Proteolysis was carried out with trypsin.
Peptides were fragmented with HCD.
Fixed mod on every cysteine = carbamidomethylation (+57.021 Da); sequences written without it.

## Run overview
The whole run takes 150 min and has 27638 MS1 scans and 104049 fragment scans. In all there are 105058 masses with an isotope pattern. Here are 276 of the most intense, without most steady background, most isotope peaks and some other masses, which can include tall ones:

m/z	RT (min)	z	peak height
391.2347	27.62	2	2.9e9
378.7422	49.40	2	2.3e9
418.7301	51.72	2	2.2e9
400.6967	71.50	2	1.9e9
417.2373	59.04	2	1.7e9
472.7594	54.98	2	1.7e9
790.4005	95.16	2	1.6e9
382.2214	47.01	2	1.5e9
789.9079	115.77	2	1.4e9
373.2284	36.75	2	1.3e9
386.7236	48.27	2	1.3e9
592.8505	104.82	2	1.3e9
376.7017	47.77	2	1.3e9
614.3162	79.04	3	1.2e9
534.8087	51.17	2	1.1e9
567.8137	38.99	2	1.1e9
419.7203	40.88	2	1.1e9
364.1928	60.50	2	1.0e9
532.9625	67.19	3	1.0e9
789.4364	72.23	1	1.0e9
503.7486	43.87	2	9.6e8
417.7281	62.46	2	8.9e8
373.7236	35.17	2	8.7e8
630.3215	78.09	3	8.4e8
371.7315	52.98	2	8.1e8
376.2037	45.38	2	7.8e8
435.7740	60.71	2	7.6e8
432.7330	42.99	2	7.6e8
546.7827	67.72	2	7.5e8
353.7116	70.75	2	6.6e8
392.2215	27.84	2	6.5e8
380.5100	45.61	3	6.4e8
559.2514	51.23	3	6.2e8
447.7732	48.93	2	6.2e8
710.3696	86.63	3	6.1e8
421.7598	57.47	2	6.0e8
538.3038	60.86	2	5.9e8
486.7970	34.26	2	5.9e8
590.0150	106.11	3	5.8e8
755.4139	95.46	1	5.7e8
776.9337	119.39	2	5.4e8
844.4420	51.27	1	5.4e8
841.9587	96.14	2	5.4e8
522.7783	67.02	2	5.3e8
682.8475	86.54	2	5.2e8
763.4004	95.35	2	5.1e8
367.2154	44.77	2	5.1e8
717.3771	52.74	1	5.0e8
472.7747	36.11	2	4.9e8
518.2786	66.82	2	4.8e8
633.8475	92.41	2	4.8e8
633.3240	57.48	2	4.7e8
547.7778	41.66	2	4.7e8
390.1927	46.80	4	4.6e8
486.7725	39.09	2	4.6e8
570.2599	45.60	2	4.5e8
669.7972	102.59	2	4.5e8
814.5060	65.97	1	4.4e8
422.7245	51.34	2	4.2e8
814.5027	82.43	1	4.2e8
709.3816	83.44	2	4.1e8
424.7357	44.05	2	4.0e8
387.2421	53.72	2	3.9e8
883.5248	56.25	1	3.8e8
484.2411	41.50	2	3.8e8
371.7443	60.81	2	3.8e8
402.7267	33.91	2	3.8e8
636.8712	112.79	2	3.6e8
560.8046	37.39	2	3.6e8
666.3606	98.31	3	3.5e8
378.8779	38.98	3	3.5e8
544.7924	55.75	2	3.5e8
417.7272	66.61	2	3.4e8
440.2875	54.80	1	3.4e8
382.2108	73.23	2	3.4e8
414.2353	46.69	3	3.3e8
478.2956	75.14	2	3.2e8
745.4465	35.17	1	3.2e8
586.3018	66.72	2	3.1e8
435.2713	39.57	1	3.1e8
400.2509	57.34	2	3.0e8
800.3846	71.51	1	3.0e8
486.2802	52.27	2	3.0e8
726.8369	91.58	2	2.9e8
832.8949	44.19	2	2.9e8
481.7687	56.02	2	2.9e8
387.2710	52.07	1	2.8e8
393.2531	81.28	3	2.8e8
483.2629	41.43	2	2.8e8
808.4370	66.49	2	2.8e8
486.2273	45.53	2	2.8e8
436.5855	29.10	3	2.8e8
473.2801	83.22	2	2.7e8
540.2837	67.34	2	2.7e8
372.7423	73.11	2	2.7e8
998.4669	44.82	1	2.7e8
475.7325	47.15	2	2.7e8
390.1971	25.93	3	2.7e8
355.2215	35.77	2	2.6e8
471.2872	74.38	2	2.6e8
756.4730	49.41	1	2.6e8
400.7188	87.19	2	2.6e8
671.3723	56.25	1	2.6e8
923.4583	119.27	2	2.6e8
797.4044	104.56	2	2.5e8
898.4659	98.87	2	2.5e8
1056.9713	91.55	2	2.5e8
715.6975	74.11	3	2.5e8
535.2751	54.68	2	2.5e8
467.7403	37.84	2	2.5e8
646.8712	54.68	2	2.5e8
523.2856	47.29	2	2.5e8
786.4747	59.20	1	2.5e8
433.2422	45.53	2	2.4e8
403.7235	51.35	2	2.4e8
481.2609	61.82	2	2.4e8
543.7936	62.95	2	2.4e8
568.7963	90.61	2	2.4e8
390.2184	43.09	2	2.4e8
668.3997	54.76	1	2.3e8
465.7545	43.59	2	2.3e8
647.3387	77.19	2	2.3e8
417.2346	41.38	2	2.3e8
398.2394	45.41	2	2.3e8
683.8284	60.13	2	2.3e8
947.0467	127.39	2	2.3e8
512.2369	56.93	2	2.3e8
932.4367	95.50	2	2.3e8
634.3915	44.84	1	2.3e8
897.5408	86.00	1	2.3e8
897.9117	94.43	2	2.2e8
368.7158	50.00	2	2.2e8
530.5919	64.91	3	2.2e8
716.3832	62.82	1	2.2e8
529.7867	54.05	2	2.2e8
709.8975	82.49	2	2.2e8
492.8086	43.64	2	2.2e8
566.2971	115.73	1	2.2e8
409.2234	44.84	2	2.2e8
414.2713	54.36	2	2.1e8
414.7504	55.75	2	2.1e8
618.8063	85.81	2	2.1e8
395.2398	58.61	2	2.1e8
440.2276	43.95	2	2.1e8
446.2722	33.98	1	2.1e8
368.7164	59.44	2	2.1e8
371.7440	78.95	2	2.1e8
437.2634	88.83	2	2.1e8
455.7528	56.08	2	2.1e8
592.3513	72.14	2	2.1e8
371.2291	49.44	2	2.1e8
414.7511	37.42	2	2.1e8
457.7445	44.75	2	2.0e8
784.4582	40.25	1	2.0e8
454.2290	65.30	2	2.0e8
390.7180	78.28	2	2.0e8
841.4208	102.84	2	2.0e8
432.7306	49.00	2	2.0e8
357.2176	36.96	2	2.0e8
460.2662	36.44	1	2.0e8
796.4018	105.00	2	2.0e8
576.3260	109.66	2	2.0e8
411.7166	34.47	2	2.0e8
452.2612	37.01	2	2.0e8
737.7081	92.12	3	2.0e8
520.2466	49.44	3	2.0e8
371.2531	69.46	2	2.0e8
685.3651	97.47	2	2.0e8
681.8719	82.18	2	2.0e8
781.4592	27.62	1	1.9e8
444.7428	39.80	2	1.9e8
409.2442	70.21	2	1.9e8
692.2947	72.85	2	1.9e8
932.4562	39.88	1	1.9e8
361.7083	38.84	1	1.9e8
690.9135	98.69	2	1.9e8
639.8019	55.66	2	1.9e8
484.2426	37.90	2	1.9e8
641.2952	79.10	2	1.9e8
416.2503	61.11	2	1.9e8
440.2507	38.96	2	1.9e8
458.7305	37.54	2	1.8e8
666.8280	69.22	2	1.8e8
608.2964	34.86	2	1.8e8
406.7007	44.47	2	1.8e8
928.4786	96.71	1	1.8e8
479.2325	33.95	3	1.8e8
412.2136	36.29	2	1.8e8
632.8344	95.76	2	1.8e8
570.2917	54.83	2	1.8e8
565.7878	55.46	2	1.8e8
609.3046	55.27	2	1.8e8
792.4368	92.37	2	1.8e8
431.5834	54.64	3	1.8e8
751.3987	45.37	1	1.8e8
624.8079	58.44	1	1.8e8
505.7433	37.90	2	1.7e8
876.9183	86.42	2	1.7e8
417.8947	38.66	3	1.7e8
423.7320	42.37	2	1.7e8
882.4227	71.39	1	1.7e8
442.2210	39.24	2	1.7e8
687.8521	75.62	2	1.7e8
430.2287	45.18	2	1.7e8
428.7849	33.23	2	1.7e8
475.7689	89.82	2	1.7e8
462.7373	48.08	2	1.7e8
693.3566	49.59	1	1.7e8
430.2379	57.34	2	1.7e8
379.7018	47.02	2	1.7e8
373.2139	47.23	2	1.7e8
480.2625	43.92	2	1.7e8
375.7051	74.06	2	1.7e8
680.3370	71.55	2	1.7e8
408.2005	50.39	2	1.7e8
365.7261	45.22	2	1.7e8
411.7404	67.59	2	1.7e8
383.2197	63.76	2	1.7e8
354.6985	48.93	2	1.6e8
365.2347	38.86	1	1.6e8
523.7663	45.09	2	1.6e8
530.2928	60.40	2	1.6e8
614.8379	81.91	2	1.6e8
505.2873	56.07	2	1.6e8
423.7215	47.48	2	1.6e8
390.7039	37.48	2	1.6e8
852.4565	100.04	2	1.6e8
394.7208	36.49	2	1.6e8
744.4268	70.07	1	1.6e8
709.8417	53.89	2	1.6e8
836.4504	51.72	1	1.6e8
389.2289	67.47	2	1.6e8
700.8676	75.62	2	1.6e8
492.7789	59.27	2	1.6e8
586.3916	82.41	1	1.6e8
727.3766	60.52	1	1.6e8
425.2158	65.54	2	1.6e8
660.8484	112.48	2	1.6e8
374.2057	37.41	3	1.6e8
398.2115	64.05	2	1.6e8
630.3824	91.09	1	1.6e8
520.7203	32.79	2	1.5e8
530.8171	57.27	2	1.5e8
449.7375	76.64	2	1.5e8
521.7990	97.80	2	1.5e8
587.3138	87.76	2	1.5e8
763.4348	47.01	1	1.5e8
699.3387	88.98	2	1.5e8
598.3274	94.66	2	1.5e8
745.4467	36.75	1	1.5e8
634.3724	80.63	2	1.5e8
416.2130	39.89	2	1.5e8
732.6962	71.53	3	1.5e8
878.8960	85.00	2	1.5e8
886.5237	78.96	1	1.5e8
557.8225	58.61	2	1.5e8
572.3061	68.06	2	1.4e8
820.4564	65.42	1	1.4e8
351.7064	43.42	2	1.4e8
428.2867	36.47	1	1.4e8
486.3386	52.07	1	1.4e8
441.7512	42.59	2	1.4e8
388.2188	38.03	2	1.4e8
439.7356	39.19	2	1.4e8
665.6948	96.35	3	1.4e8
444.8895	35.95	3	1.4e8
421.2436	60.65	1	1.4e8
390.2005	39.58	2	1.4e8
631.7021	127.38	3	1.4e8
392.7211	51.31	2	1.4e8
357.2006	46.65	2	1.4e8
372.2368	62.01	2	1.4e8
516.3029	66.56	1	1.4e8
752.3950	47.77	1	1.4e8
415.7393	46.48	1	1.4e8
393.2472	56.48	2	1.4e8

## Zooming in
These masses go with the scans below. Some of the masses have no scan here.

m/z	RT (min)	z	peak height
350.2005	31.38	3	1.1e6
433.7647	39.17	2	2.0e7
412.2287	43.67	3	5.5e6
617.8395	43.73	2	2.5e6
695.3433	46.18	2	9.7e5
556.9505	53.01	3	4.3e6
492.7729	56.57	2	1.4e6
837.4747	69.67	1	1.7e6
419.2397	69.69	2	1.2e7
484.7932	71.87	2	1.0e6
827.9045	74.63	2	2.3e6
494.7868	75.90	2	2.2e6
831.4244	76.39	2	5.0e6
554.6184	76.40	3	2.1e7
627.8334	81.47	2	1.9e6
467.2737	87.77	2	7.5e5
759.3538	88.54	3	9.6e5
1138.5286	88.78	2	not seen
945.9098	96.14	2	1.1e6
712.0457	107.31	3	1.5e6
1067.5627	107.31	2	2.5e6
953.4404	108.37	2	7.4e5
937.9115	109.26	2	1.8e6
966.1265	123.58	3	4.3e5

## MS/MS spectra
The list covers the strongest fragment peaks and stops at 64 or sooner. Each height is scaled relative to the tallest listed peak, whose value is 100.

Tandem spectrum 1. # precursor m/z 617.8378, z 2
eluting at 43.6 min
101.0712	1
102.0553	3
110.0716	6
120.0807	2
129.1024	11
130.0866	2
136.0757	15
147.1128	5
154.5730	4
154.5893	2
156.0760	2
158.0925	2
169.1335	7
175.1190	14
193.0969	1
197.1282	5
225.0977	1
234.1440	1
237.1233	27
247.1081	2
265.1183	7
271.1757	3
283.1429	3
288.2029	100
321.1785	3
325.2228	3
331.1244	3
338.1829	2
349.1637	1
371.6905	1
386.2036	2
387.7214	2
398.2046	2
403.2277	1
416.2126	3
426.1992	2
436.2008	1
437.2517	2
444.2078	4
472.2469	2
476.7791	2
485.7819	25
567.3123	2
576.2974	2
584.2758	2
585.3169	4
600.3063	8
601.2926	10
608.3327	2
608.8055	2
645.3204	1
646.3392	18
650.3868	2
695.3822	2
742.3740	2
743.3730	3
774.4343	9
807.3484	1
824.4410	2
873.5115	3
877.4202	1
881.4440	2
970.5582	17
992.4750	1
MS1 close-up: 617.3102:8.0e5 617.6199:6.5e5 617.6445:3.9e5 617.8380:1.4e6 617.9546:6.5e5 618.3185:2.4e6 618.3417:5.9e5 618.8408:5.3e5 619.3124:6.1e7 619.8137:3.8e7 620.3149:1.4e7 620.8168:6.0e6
Fragment annotation:
y1-H2O 129.10
y1-NH3 130.09
Y immonium 136.08
y1 147.11
y2 234.14
a2 237.12
b2-H2O 247.11
b2 265.12
y3 321.18
internal PVK 325.22
y7²⁺ 387.72
y4 436.20
y8²⁺ 437.25
y9-H2O²⁺ 476.78
y9²⁺ 485.78
y10²⁺ 567.31
y6 646.34
internal PVKPLD 650.39
y7 774.43
y8 873.51
y9 970.56
Rank 1: TYPVKPLDSSK [very high, 99%]

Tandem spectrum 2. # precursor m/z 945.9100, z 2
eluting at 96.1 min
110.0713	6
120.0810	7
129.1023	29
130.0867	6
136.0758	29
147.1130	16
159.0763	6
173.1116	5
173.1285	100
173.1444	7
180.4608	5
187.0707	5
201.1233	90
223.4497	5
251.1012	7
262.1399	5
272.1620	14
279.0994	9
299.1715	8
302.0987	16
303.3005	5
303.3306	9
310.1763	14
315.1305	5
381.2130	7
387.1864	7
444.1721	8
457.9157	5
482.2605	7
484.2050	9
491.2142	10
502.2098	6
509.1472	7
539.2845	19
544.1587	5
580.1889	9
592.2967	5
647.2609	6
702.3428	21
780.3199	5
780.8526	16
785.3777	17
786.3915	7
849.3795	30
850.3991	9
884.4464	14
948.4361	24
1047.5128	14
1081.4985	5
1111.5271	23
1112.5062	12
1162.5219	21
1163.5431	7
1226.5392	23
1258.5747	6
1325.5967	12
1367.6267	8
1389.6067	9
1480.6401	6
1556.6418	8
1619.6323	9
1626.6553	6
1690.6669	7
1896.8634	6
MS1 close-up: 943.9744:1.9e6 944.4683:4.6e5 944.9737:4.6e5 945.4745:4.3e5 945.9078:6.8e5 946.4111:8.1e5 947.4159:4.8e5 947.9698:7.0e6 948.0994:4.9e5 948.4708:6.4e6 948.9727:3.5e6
Fragment annotation:
y1-H2O 129.10
y1-NH3 130.09
Y immonium 136.08
y1 147.11
internal GT 159.08
a2 173.13
internal AD 187.07
b2 201.12
internal DY-CO 251.10
b3 272.16
internal DY 279.10
internal ADD 302.10
y2 310.18
y3 381.21
b4 387.19
y4 482.26
b5-H2O 484.21
b5 502.21
internal DDYD 509.15
y5 539.28
b6-H2O 647.26
y6 702.34
b7 780.32
y7-CH4SO 785.38
y7 849.38
y8-CH4SO 884.45
y8 948.44
y9-CH4SO 1047.51
y9 1111.53
y10 1226.54
y11-CH4SO 1325.60
y11 1389.61
y13 1619.63
y14 1690.67
Rank 1: SLADDYDYVM(+15.99)YGTAYK [very high, 99%]

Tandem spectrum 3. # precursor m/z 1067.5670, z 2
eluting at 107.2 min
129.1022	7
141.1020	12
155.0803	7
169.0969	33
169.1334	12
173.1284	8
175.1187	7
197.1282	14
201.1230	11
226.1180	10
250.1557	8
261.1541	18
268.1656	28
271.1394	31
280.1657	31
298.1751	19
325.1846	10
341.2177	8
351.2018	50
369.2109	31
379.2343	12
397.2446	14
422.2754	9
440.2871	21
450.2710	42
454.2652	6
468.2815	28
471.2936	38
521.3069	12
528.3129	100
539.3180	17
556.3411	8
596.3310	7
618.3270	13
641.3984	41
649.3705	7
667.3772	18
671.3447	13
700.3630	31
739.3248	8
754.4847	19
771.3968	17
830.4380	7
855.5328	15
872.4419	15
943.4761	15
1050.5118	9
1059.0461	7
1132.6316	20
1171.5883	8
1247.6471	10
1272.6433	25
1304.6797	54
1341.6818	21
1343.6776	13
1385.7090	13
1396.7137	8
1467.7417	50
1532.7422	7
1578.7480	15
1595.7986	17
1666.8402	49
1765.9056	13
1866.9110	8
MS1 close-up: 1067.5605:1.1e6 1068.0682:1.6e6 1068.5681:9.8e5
Fragment annotation:
y1-H2O 129.10
a2 141.10
internal GP 155.08
b2 169.10
internal PV-CO 169.13
internal VT-CO 173.13
internal PV 197.13
internal VT 201.12
b3-H2O 250.16
y2 261.15
b3 268.17
internal PVT-H2O 280.17
internal PVT 298.18
internal PLN 325.18
a4 341.22
b4-H2O 351.20
b4 369.21
internal PVTV 397.24
a5 440.29
b5-H2O 450.27
y4-NH3 454.27
b5 468.28
y4 471.29
b6-H2O 521.31
y5 528.31
b6 539.32
y6 641.40
b7-H2O 649.37
b7 667.38
y7 754.48
b8 830.44
y8 855.53
parent-NH3²⁺ 1059.05
y10 1132.63
y11 1247.65
y12 1304.68
y13 1467.74
y14 1595.80
y15 1666.84
y16 1765.91
Rank 1: APVTVAQYGDNYTLLGPLNK [very high, 99%]

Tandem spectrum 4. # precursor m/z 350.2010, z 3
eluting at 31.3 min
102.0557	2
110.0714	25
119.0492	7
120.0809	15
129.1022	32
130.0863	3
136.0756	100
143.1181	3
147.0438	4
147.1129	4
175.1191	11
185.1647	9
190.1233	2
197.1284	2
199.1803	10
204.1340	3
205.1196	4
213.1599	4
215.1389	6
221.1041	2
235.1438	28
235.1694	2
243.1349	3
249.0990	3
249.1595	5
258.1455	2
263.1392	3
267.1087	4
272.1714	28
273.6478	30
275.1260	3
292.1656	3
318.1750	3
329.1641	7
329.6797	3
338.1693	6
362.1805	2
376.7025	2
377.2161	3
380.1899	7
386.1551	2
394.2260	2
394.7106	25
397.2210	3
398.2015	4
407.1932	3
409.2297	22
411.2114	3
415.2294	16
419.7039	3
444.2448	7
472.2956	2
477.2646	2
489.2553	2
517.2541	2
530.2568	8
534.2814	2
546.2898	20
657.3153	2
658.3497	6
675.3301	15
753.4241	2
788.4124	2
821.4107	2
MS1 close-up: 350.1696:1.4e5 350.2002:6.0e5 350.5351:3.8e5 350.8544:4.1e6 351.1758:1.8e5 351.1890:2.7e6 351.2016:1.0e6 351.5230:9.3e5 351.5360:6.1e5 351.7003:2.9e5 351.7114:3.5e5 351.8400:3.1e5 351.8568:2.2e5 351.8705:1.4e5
Fragment annotation:
y1-H2O 129.10
y1-NH3 130.09
Y immonium 136.08
y1 147.11
a2 199.18
y2 204.13
y3 318.18
y6²⁺ 329.68
y4-H2O 397.22
y4-NH3 398.20
internal YKD 407.19
y7²⁺ 411.21
y4 415.23
y5 530.26
y6 658.35
y7 821.41
Rank 1: IIYKDPNGK picked at isotope +1 [very high, 99%]

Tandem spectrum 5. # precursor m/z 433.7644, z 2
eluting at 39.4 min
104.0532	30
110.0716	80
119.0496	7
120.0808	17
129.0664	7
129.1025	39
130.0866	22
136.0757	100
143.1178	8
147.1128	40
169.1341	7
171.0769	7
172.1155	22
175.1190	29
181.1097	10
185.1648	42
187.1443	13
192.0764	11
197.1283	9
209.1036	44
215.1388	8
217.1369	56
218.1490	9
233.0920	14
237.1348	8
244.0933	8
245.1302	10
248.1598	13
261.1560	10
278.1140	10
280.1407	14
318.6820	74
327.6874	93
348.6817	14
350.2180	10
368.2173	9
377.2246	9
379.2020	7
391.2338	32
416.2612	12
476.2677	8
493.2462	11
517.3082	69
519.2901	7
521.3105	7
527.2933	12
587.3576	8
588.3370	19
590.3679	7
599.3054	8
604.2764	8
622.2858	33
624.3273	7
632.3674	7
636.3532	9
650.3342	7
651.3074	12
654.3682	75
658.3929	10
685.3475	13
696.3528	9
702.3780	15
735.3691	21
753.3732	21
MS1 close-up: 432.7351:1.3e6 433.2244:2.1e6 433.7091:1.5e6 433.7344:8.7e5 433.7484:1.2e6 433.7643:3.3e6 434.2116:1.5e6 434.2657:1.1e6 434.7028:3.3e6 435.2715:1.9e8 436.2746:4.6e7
Fragment annotation:
H immonium 110.07
y1 175.12
b3 350.22
y3 416.26
y4 517.31
Rank 1: HLVTQLR [very low, 30%]; or anything else [moderate, 70%]
Probable co-eluting peptide: AHAPVPFK, charge 2, m/z 433.75; its peaks: y1 147.11, b2 209.10, b3 280.14, y3 391.23, y5 587.36, y6 658.39

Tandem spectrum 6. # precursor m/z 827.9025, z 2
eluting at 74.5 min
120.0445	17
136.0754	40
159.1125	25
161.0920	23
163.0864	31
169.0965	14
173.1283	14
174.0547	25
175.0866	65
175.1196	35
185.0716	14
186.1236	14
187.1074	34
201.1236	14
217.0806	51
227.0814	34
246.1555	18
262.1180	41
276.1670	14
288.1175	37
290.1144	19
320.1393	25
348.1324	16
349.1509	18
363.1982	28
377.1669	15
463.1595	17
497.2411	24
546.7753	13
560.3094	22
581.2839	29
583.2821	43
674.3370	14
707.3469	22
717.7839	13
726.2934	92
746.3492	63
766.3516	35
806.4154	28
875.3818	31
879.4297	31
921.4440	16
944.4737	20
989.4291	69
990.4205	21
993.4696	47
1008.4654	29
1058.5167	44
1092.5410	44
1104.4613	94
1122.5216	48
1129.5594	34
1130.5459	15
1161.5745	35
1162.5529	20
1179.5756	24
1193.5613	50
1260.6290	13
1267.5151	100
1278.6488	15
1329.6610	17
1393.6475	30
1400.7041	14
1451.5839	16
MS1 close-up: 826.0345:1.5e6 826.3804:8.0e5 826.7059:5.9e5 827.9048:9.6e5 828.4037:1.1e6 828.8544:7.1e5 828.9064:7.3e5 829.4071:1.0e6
Fragment annotation:
y2 161.09
b3 288.12
y4 377.17
b11²⁺ 497.24
b12²⁺ 546.78
b13-H2O²⁺ 581.28
b15-H2O²⁺ 674.34
b9 766.35
b10 879.43
b11 993.47
b12 1092.54
b13-H2O 1161.57
b13-NH3 1162.55
b13 1179.58
b14-H2O 1260.63
b14 1278.65
Rank 1: ATDGGAHGVINVSVSEAA [high, 90%]

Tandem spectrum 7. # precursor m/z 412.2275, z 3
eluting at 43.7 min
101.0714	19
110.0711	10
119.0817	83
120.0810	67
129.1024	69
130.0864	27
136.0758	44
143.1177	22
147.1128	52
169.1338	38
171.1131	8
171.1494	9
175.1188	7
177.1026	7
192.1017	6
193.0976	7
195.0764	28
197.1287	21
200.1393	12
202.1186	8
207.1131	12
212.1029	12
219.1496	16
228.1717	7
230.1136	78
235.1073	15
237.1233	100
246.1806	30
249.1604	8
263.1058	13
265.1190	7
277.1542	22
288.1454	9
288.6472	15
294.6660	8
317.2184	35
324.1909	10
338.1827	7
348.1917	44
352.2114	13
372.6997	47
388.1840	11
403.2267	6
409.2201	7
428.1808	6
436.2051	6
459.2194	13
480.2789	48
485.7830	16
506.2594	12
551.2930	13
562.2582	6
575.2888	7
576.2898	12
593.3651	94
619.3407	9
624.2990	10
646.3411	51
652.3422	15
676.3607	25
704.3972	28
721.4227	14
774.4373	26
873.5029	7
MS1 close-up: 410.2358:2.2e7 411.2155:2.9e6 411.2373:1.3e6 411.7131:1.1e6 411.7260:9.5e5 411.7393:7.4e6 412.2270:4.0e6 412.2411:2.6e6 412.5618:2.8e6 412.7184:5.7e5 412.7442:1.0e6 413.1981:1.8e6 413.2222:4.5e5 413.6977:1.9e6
Same neutral mass as scan 1, in a different charge state and at about the same time. The peaks in common include scan 1's b2, y1, y4, y6, y7, y8 and y9²⁺.
Fragment annotation:
y1-H2O 129.10
y1-NH3 130.09
Y immonium 136.08
y1 147.11
a2 237.12
b2 265.12
y9³⁺ 324.19
y4 436.21
y9²⁺ 485.78
y6 646.34
y7 774.44
y8 873.50
Rank 1: TYPVKPLDSSK [very high, 99%]

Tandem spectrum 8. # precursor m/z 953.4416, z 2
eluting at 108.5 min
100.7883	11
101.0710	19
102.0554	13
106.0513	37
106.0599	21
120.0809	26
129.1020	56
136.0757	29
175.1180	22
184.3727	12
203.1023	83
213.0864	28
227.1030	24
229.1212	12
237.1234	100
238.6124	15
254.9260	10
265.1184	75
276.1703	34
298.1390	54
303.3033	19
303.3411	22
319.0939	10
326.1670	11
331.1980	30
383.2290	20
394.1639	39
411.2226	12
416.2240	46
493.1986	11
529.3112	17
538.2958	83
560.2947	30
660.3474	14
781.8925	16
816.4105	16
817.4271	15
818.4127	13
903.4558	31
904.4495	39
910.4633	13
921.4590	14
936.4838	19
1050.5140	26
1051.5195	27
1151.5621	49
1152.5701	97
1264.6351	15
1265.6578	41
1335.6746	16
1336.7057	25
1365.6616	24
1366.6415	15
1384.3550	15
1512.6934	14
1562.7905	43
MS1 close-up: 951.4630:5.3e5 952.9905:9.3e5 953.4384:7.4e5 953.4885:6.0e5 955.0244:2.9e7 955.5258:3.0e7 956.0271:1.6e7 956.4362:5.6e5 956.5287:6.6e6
Fragment annotation:
Q immonium 101.07
E immonium 102.06
y1 106.05
F immonium 120.08
Y immonium 136.08
y2 203.10
a2 237.12
b2 265.12
y3 331.20
b3 394.16
y8-H2O 903.46
y8-NH3 904.45
y8 921.46
y12 1365.66
y13 1512.69
Rank 1: TYEFSEEVQDSLFKPS [high, 90%]

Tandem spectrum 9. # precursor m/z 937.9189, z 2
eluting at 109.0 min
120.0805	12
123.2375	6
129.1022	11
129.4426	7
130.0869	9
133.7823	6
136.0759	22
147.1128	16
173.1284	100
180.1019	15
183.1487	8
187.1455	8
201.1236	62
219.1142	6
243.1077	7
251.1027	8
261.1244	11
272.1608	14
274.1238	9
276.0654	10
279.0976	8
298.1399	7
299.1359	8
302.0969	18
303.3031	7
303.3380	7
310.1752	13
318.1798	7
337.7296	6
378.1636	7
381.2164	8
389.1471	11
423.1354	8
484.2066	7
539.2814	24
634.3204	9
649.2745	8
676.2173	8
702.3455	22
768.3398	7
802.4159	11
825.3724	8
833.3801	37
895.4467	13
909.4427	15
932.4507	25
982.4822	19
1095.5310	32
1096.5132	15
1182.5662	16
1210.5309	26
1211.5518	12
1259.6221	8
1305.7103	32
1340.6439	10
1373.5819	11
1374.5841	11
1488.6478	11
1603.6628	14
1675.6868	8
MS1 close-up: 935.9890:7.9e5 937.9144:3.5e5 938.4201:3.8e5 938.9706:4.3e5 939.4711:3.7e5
Compared with scan 2, this peptide measures about 15.98 Da lighter. The peaks in common include scan 2's b2, b3, y1, y2, y3, y5 and y6. Shifted by that mass: scan 2's y7 to 833.38, y8 to 932.45, y9 to 1095.53, y10 to 1210.53, y13 to 1603.66.
Fragment annotation:
y1-H2O 129.10
y1-NH3 130.09
Y immonium 136.08
y1 147.11
a2 173.13
b2 201.12
internal DY-CO 251.10
b3 272.16
internal DY 279.10
internal ADD 302.10
y2 310.18
internal DYV 378.16
y3 381.22
b5-H2O 484.21
y5 539.28
y6 702.35
y7 833.38
y8 932.45
y9 1095.53
y10 1210.53
y11 1373.58
y11 isotope 1374.58
y12 1488.65
y13 1603.66
Rank 1: SLADDYDYVMYGTAYK [high, 90%]

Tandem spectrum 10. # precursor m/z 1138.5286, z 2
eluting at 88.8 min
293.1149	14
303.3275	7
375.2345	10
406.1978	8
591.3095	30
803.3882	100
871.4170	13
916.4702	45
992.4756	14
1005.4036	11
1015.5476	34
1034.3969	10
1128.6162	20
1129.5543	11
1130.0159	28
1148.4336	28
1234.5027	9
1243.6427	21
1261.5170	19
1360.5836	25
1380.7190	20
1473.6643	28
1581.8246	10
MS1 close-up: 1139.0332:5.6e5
Fragment annotation:
b2 293.11
y3 375.23
b3 406.20
y5 591.31
y7 803.39
y15²⁺ 871.42
y8 916.47
y17²⁺ 992.48
y9 1015.55
y10 1128.62
parent-NH3²⁺ 1130.02
b9 1148.43
y11 1243.64
b10 1261.52
b11 1360.58
y12 1380.72
b12 1473.66
Rank 1: YELECSNHDIVLPDSESLR [very high, 99%]

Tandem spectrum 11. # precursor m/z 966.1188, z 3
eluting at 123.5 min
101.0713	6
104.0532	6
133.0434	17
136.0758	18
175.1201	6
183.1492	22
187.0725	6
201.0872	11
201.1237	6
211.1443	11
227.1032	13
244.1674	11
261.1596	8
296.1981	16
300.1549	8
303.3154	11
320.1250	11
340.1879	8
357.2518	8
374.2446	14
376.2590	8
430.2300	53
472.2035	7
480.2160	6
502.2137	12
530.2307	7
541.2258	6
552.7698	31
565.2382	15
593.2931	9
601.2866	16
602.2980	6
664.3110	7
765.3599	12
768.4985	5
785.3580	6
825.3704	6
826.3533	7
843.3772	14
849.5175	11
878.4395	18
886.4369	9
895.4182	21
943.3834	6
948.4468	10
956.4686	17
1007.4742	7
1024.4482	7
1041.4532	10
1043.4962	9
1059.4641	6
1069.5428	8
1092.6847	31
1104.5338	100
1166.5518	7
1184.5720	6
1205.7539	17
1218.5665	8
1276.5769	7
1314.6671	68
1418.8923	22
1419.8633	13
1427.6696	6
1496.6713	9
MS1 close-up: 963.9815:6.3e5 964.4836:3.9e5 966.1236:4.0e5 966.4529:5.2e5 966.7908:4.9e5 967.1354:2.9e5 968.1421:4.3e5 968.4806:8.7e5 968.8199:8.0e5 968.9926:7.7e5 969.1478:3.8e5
Fragment annotation:
Q immonium 101.07
C(cam) immonium 133.04
Y immonium 136.08
y1 175.12
b2 187.07
internal IPE 340.19
b5 530.23
y9²⁺ 552.77
y4 565.24
y5 664.31
y6 765.36
y7 878.44
b9-NH3 943.38
y8 1007.47
b10-H2O 1041.45
b10 1059.46
y9 1104.53
y11 1314.67
Rank 1: DANQTNSQTVSYCLPIPELTVTCER [high, 90%]

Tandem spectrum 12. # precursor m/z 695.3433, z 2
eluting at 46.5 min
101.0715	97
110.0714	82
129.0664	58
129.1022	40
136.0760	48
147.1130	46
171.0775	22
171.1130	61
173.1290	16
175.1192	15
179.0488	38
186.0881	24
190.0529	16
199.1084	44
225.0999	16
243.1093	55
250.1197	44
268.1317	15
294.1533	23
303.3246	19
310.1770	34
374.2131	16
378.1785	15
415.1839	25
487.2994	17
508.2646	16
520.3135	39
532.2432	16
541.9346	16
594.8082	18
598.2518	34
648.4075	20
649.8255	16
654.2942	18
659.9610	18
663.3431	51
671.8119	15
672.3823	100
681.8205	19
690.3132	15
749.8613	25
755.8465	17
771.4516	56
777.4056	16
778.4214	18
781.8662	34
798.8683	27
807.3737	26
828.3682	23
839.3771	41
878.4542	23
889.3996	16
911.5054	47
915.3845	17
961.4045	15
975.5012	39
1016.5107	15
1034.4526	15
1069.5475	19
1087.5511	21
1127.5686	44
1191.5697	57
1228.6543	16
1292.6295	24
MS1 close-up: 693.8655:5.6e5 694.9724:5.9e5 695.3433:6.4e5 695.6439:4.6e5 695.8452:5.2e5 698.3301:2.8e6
Fragment annotation:
Q immonium 101.07
a2 171.11
y1 175.12
b2 199.11
b3-H2O 268.13
y3 374.21
b4 415.18
y4 487.30
parent-CH4SO²⁺ 663.34
y6 672.38
y7 771.45
y9-CH4SO 911.51
y9 975.50
y11 1191.57
y12 1292.63
Rank 1: PTSEGM(+15.99)VGQLQAR [very high, 99%]

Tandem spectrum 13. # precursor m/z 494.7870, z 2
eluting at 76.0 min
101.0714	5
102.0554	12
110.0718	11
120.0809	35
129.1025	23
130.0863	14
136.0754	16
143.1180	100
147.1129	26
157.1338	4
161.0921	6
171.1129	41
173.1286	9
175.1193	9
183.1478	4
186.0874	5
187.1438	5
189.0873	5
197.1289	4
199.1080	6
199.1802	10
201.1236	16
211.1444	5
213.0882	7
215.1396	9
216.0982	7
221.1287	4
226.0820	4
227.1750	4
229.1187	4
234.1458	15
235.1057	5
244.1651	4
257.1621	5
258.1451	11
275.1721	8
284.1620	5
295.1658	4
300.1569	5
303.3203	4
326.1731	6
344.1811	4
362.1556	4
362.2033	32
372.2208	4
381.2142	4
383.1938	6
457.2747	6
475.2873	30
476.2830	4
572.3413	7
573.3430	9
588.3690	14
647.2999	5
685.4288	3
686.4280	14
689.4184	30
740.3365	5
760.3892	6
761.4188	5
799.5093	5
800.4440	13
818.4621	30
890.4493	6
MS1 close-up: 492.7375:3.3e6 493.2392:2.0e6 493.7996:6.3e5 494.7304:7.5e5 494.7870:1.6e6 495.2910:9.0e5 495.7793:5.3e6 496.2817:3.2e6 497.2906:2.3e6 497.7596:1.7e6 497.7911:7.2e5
Fragment annotation:
Q immonium 101.07
E immonium 102.06
y1-H2O 129.10
y1-NH3 130.09
a2 143.12
y1 147.11
b2 171.11
internal LS-CO 173.13
internal TI-CO 187.14
internal TI-H2O 197.13
internal IL-CO 199.18
internal LS 201.12
internal TI 215.14
internal SQ 216.10
internal IL 227.18
y2-H2O 257.16
y2-NH3 258.15
y2 275.17
b3 300.16
internal LET-H2O 326.17
internal LET 344.18
y3 362.20
b4-H2O 383.19
y4-H2O 457.27
y4 475.29
y5 588.37
y6 689.42
y7-H2O 800.44
y7 818.46
Rank 1: GLETILSQK [very high, 99%]

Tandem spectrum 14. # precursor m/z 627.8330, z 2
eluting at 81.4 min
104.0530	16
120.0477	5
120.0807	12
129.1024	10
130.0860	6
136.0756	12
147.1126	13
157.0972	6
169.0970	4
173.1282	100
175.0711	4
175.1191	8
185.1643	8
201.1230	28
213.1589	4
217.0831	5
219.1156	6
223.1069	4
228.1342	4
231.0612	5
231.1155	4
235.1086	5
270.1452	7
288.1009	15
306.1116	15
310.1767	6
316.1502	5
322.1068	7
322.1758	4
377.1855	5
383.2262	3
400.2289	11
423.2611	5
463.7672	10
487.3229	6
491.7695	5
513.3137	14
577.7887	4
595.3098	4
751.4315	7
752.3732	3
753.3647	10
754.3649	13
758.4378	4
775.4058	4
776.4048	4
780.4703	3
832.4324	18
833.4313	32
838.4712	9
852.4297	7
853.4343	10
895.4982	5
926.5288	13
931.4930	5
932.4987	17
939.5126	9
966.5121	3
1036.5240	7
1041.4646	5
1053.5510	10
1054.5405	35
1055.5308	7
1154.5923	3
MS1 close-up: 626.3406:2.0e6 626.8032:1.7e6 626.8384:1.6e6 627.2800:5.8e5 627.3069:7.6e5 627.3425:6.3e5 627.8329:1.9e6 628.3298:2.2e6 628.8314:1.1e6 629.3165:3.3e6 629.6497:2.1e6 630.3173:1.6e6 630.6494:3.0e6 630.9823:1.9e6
Fragment annotation:
y1-H2O 129.10
y1-NH3 130.09
Y immonium 136.08
y1 147.11
a2 173.13
b2 201.12
y2 310.18
b3 316.15
y3 423.26
y6 751.43
y7 838.47
y8 939.51
y9-H2O 1036.52
y9 1054.54
Rank 1: SIDTSSLQLYK [very high, 99%]

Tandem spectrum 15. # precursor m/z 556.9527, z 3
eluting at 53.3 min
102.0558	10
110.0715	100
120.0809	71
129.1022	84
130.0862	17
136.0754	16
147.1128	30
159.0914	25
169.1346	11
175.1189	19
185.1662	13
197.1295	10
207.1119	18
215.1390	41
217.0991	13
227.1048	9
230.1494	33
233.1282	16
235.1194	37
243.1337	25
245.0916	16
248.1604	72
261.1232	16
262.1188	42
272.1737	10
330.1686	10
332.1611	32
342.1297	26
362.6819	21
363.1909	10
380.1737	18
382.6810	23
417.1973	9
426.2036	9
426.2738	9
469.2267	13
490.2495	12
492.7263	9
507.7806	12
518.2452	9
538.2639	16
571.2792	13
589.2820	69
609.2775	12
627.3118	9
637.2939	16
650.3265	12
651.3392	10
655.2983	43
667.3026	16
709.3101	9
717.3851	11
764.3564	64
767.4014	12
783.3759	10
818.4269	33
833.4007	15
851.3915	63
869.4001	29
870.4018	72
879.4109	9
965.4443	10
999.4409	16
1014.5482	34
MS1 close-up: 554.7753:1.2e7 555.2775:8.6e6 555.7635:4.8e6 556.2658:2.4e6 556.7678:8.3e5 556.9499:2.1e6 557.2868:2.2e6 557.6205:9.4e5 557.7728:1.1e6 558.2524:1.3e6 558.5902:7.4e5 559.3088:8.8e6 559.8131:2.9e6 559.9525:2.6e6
Fragment annotation:
E immonium 102.06
H immonium 110.07
y1-H2O 129.10
y1-NH3 130.09
Y immonium 136.08
y1 147.11
W immonium 159.09
y2-H2O 230.15
b2 235.12
y2 248.16
internal PYA 332.16
internal PED 342.13
y3 363.19
b3-H2O 380.17
internal PVTK 426.27
b4 469.23
y9²⁺ 507.78
y5-H2O 571.28
y5 589.28
b5-H2O 637.29
b5 655.30
y6 717.39
y7 818.43
b7-H2O 833.40
y9 1014.55
Rank 1: HPYAWPVTKPEDTK [very high, 99%]

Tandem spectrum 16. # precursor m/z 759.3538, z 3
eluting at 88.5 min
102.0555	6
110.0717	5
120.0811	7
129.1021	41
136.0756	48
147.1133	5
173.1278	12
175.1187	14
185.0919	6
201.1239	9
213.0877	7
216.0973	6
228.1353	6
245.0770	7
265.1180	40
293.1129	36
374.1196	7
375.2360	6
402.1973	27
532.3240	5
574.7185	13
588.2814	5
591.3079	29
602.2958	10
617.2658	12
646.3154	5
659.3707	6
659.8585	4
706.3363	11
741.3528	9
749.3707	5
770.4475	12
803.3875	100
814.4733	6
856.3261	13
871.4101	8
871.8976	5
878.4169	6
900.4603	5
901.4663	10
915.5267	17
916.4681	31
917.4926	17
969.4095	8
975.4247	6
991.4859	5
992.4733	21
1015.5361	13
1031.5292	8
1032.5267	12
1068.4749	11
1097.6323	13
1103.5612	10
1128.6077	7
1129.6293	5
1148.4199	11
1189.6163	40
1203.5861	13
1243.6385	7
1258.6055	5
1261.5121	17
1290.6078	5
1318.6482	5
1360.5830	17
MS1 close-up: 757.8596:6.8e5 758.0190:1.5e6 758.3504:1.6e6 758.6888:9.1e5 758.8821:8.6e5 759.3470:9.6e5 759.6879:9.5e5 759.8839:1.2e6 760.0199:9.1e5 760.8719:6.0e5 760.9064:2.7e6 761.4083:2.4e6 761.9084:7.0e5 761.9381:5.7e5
Same neutral mass as scan 10, in a different charge state and at about the same time. The peaks in common include that scan's y3, y5, y7, y8, y9, y11, y15²⁺ and y17²⁺.
Fragment annotation:
E immonium 102.06
H immonium 110.07
Y immonium 136.08
internal SL-CO 173.13
y1 175.12
internal PD-CO 185.09
internal SL 201.12
internal PD 213.09
a2 265.12
b2 293.11
y3 375.24
y7²⁺ 402.20
b9²⁺ 574.72
y5 591.31
y6 706.34
y7 803.39
y15²⁺ 871.41
y8 916.47
y17²⁺ 992.47
y9 1015.54
b9 1148.42
y11 1243.64
b10 1261.51
b11 1360.58
Rank 1: YELECSNHDIVLPDSESLR [very high, 99%]

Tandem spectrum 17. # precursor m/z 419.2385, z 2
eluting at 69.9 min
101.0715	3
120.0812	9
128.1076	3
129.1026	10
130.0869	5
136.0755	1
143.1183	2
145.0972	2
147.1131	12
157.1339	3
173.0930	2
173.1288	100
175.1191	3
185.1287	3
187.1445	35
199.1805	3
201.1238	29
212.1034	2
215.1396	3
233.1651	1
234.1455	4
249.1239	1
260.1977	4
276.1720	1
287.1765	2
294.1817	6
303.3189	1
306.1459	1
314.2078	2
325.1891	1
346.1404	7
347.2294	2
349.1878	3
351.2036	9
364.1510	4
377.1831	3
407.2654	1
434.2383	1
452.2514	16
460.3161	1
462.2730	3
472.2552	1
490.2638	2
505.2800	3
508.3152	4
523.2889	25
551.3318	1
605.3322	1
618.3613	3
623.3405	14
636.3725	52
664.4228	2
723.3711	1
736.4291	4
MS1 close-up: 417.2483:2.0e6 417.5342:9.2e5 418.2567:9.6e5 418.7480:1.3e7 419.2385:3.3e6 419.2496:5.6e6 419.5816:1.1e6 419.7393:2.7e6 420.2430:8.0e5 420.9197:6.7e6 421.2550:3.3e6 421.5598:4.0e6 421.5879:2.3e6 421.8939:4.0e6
Fragment annotation:
F immonium 120.08
y1-H2O 129.10
y1-NH3 130.09
y1 147.11
a2 187.14
b2 215.14
y2 260.20
internal DTF-H2O 346.14
internal DTF 364.15
y3 407.27
y4 508.32
y5-H2O 605.33
y5 623.34
y6 736.43
Rank 1: TLDTFIK [high, 95%]

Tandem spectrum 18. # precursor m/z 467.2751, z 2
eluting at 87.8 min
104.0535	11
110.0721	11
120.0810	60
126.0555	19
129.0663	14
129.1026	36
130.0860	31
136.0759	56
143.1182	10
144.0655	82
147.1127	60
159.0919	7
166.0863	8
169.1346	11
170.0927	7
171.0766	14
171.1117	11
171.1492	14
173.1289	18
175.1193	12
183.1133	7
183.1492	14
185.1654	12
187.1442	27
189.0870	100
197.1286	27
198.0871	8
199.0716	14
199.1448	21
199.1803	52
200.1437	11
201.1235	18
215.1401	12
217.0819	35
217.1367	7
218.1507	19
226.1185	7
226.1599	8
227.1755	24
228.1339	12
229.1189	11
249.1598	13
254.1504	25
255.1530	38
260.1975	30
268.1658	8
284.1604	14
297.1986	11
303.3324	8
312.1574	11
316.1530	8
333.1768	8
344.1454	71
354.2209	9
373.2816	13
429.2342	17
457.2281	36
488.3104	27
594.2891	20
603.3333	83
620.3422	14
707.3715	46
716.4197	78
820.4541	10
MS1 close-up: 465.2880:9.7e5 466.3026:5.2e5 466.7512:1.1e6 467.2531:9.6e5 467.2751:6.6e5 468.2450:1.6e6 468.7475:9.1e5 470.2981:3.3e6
Fragment annotation:
F immonium 120.08
y1-H2O 129.10
y1-NH3 130.09
y1 147.11
a2 199.18
y2-NH3 201.12
y2 218.15
b2 227.18
y3-NH3 316.15
y3 333.18
y5 594.29
y6 707.37
y7 820.45
Rank 1: LLLNFDAK [moderate, 75%]; or IIIDNAFK [very low, 15%]

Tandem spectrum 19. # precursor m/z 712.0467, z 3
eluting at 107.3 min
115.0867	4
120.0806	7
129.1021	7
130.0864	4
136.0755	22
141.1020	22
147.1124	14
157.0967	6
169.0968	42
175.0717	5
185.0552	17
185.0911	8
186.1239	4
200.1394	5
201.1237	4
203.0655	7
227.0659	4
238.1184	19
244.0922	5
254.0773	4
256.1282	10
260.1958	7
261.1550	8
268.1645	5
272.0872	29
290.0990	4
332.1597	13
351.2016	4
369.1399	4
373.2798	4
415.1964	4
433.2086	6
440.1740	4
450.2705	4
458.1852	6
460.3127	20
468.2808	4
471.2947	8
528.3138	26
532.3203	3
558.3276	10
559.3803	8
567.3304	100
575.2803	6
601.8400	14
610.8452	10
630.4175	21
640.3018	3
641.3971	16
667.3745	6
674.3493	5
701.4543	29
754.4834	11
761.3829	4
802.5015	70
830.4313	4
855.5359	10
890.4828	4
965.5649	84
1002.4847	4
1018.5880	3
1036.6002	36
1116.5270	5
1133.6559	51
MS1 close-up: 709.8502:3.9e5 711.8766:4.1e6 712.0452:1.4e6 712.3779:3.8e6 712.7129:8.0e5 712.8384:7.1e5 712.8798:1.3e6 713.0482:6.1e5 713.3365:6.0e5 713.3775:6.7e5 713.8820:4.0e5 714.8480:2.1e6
Same neutral mass as scan 3, at another charge and at about the same time. Recurring here: that scan's b7, b8, y2, y4, y5, y6, y7 and y8.
Fragment annotation:
y1-H2O 129.10
y1-NH3 130.09
Y immonium 136.08
a2 141.10
y1 147.11
b2 169.10
y2 261.16
b3 268.16
b4-H2O 351.20
b5-H2O 450.27
b5 468.28
y4 471.29
y5 528.31
y6 641.40
b7 667.37
y7 754.48
b8 830.43
y8 855.54
b10 1002.48
y9 1018.59
b11 1116.53
Rank 1: APVTVAQYGDNYTLLGPLNK [very high, 99%]

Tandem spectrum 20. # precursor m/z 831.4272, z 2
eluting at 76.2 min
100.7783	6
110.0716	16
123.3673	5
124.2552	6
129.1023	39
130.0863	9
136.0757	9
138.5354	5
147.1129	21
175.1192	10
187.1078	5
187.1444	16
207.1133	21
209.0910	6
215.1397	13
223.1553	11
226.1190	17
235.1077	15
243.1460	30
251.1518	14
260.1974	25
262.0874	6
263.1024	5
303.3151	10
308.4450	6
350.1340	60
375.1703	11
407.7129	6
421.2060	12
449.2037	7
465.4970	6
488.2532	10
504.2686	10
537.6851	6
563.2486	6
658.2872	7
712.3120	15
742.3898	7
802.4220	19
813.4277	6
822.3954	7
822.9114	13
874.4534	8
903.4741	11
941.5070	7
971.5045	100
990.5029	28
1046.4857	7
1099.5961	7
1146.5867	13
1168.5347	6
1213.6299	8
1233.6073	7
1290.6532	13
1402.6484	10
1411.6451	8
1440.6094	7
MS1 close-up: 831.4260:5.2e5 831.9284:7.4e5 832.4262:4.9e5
Fragment annotation:
y1-H2O 129.10
y1-NH3 130.09
y1 147.11
a2 207.11
internal PGA 226.12
b2 235.11
internal NK 243.15
y2 260.20
internal FD 263.10
b3 350.13
a4 421.21
b4 449.20
y4 504.27
b5 563.25
parent-NH3²⁺ 822.91
y8 874.45
y9 971.50
y10 1099.60
y11 1213.63
b13 1402.65
Rank 1: SFDVNKPGAEIEDLK [very high, 99%]

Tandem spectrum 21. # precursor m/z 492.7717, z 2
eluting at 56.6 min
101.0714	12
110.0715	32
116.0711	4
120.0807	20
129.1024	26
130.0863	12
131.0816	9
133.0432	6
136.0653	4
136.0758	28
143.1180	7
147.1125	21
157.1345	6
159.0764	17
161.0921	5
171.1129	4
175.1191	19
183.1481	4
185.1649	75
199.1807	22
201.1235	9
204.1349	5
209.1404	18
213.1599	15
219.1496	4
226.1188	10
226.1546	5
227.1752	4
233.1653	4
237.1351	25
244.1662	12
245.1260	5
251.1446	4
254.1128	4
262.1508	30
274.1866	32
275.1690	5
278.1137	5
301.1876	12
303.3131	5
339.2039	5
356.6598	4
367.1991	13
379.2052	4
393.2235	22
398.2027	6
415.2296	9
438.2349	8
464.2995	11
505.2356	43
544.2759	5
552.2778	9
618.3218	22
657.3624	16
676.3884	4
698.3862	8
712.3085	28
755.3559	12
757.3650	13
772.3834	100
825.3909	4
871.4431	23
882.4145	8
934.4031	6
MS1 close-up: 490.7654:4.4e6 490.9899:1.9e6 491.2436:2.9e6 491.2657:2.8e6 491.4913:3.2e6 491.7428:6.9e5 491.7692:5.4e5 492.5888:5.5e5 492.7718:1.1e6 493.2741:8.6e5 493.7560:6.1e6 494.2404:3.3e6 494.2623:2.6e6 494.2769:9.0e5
Fragment annotation:
y1-H2O 129.10
y1-NH3 130.09
y1 147.11
a2 185.16
b2 213.16
y2-H2O 226.15
y2 244.17
y3 301.19
y4-NH3 398.20
y4 415.23
y5 544.28
y6 657.36
y7-NH3 755.36
y7 772.38
y8 871.44
Rank 1: LVDLENGPK [very high, 99%]

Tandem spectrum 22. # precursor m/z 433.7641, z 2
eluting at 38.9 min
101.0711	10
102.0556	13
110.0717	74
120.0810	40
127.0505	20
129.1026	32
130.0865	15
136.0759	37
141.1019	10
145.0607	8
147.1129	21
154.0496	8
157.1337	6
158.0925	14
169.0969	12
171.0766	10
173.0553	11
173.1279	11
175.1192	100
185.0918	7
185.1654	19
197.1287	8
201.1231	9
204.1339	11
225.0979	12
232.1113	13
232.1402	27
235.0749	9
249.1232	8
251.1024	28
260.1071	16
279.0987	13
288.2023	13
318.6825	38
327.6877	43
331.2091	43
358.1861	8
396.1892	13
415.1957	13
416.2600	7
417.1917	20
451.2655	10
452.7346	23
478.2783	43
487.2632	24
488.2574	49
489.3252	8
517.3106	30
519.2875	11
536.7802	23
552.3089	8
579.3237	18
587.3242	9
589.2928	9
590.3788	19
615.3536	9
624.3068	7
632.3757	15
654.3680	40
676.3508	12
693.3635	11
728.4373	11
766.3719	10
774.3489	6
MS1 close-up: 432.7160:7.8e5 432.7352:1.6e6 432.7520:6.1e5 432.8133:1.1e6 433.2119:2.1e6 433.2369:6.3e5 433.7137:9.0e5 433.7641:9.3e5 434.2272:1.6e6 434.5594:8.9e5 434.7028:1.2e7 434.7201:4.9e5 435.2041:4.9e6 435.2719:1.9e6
Fragment annotation:
Q immonium 101.07
H immonium 110.07
y1-NH3 158.09
y1 175.12
y2 288.20
y3 416.26
b4 451.27
y4 517.31
b5 579.32
Rank 1: HLVTQLR [high, 90%]

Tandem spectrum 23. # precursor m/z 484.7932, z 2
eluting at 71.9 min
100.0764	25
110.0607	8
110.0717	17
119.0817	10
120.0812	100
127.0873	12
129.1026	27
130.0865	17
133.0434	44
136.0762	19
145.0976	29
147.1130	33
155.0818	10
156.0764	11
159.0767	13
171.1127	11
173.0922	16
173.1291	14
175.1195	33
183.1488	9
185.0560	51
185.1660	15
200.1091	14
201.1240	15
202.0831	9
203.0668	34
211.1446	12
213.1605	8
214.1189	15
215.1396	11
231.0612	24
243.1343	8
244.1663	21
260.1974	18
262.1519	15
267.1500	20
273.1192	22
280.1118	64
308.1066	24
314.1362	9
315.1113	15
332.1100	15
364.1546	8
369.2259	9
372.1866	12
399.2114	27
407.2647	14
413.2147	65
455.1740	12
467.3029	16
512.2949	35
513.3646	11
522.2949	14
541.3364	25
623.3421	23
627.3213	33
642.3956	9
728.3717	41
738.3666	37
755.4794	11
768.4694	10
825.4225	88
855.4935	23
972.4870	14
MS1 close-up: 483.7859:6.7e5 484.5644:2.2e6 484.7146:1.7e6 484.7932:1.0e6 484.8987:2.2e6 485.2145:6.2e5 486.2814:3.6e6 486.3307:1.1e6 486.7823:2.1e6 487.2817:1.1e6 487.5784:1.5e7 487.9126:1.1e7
Fragment annotation:
y1-H2O 129.10
y1-NH3 130.09
y1 147.11
a2 173.13
b2 201.12
y2 244.17
y5 541.34
y7 768.47
y8 855.49
Rank 1: ISNLPSLPK [high, 90%]

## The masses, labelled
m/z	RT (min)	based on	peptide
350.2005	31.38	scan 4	IIYKDPNGK picked at isotope +1
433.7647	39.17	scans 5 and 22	HLVTQLR
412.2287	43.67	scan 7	TYPVKPLDSSK
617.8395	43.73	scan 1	TYPVKPLDSSK
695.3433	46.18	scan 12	PTSEGM(+15.99)VGQLQAR
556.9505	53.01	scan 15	HPYAWPVTKPEDTK
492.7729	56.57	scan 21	LVDLENGPK
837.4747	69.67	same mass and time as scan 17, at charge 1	TLDTFIK
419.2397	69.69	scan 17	TLDTFIK
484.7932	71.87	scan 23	ISNLPSLPK
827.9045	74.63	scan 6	ATDGGAHGVINVSVSEAA
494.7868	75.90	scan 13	GLETILSQK
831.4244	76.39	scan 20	SFDVNKPGAEIEDLK
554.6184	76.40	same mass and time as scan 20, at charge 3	SFDVNKPGAEIEDLK
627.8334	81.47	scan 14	SIDTSSLQLYK
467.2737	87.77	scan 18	LLLNFDAK (uncertain)
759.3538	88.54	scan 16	YELECSNHDIVLPDSESLR
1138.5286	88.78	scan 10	YELECSNHDIVLPDSESLR
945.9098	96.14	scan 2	SLADDYDYVM(+15.99)YGTAYK
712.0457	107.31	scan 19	APVTVAQYGDNYTLLGPLNK
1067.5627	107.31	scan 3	APVTVAQYGDNYTLLGPLNK
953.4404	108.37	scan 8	TYEFSEEVQDSLFKPS
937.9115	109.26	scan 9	SLADDYDYVMYGTAYK
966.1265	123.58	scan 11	DANQTNSQTVSYCLPIPELTVTCER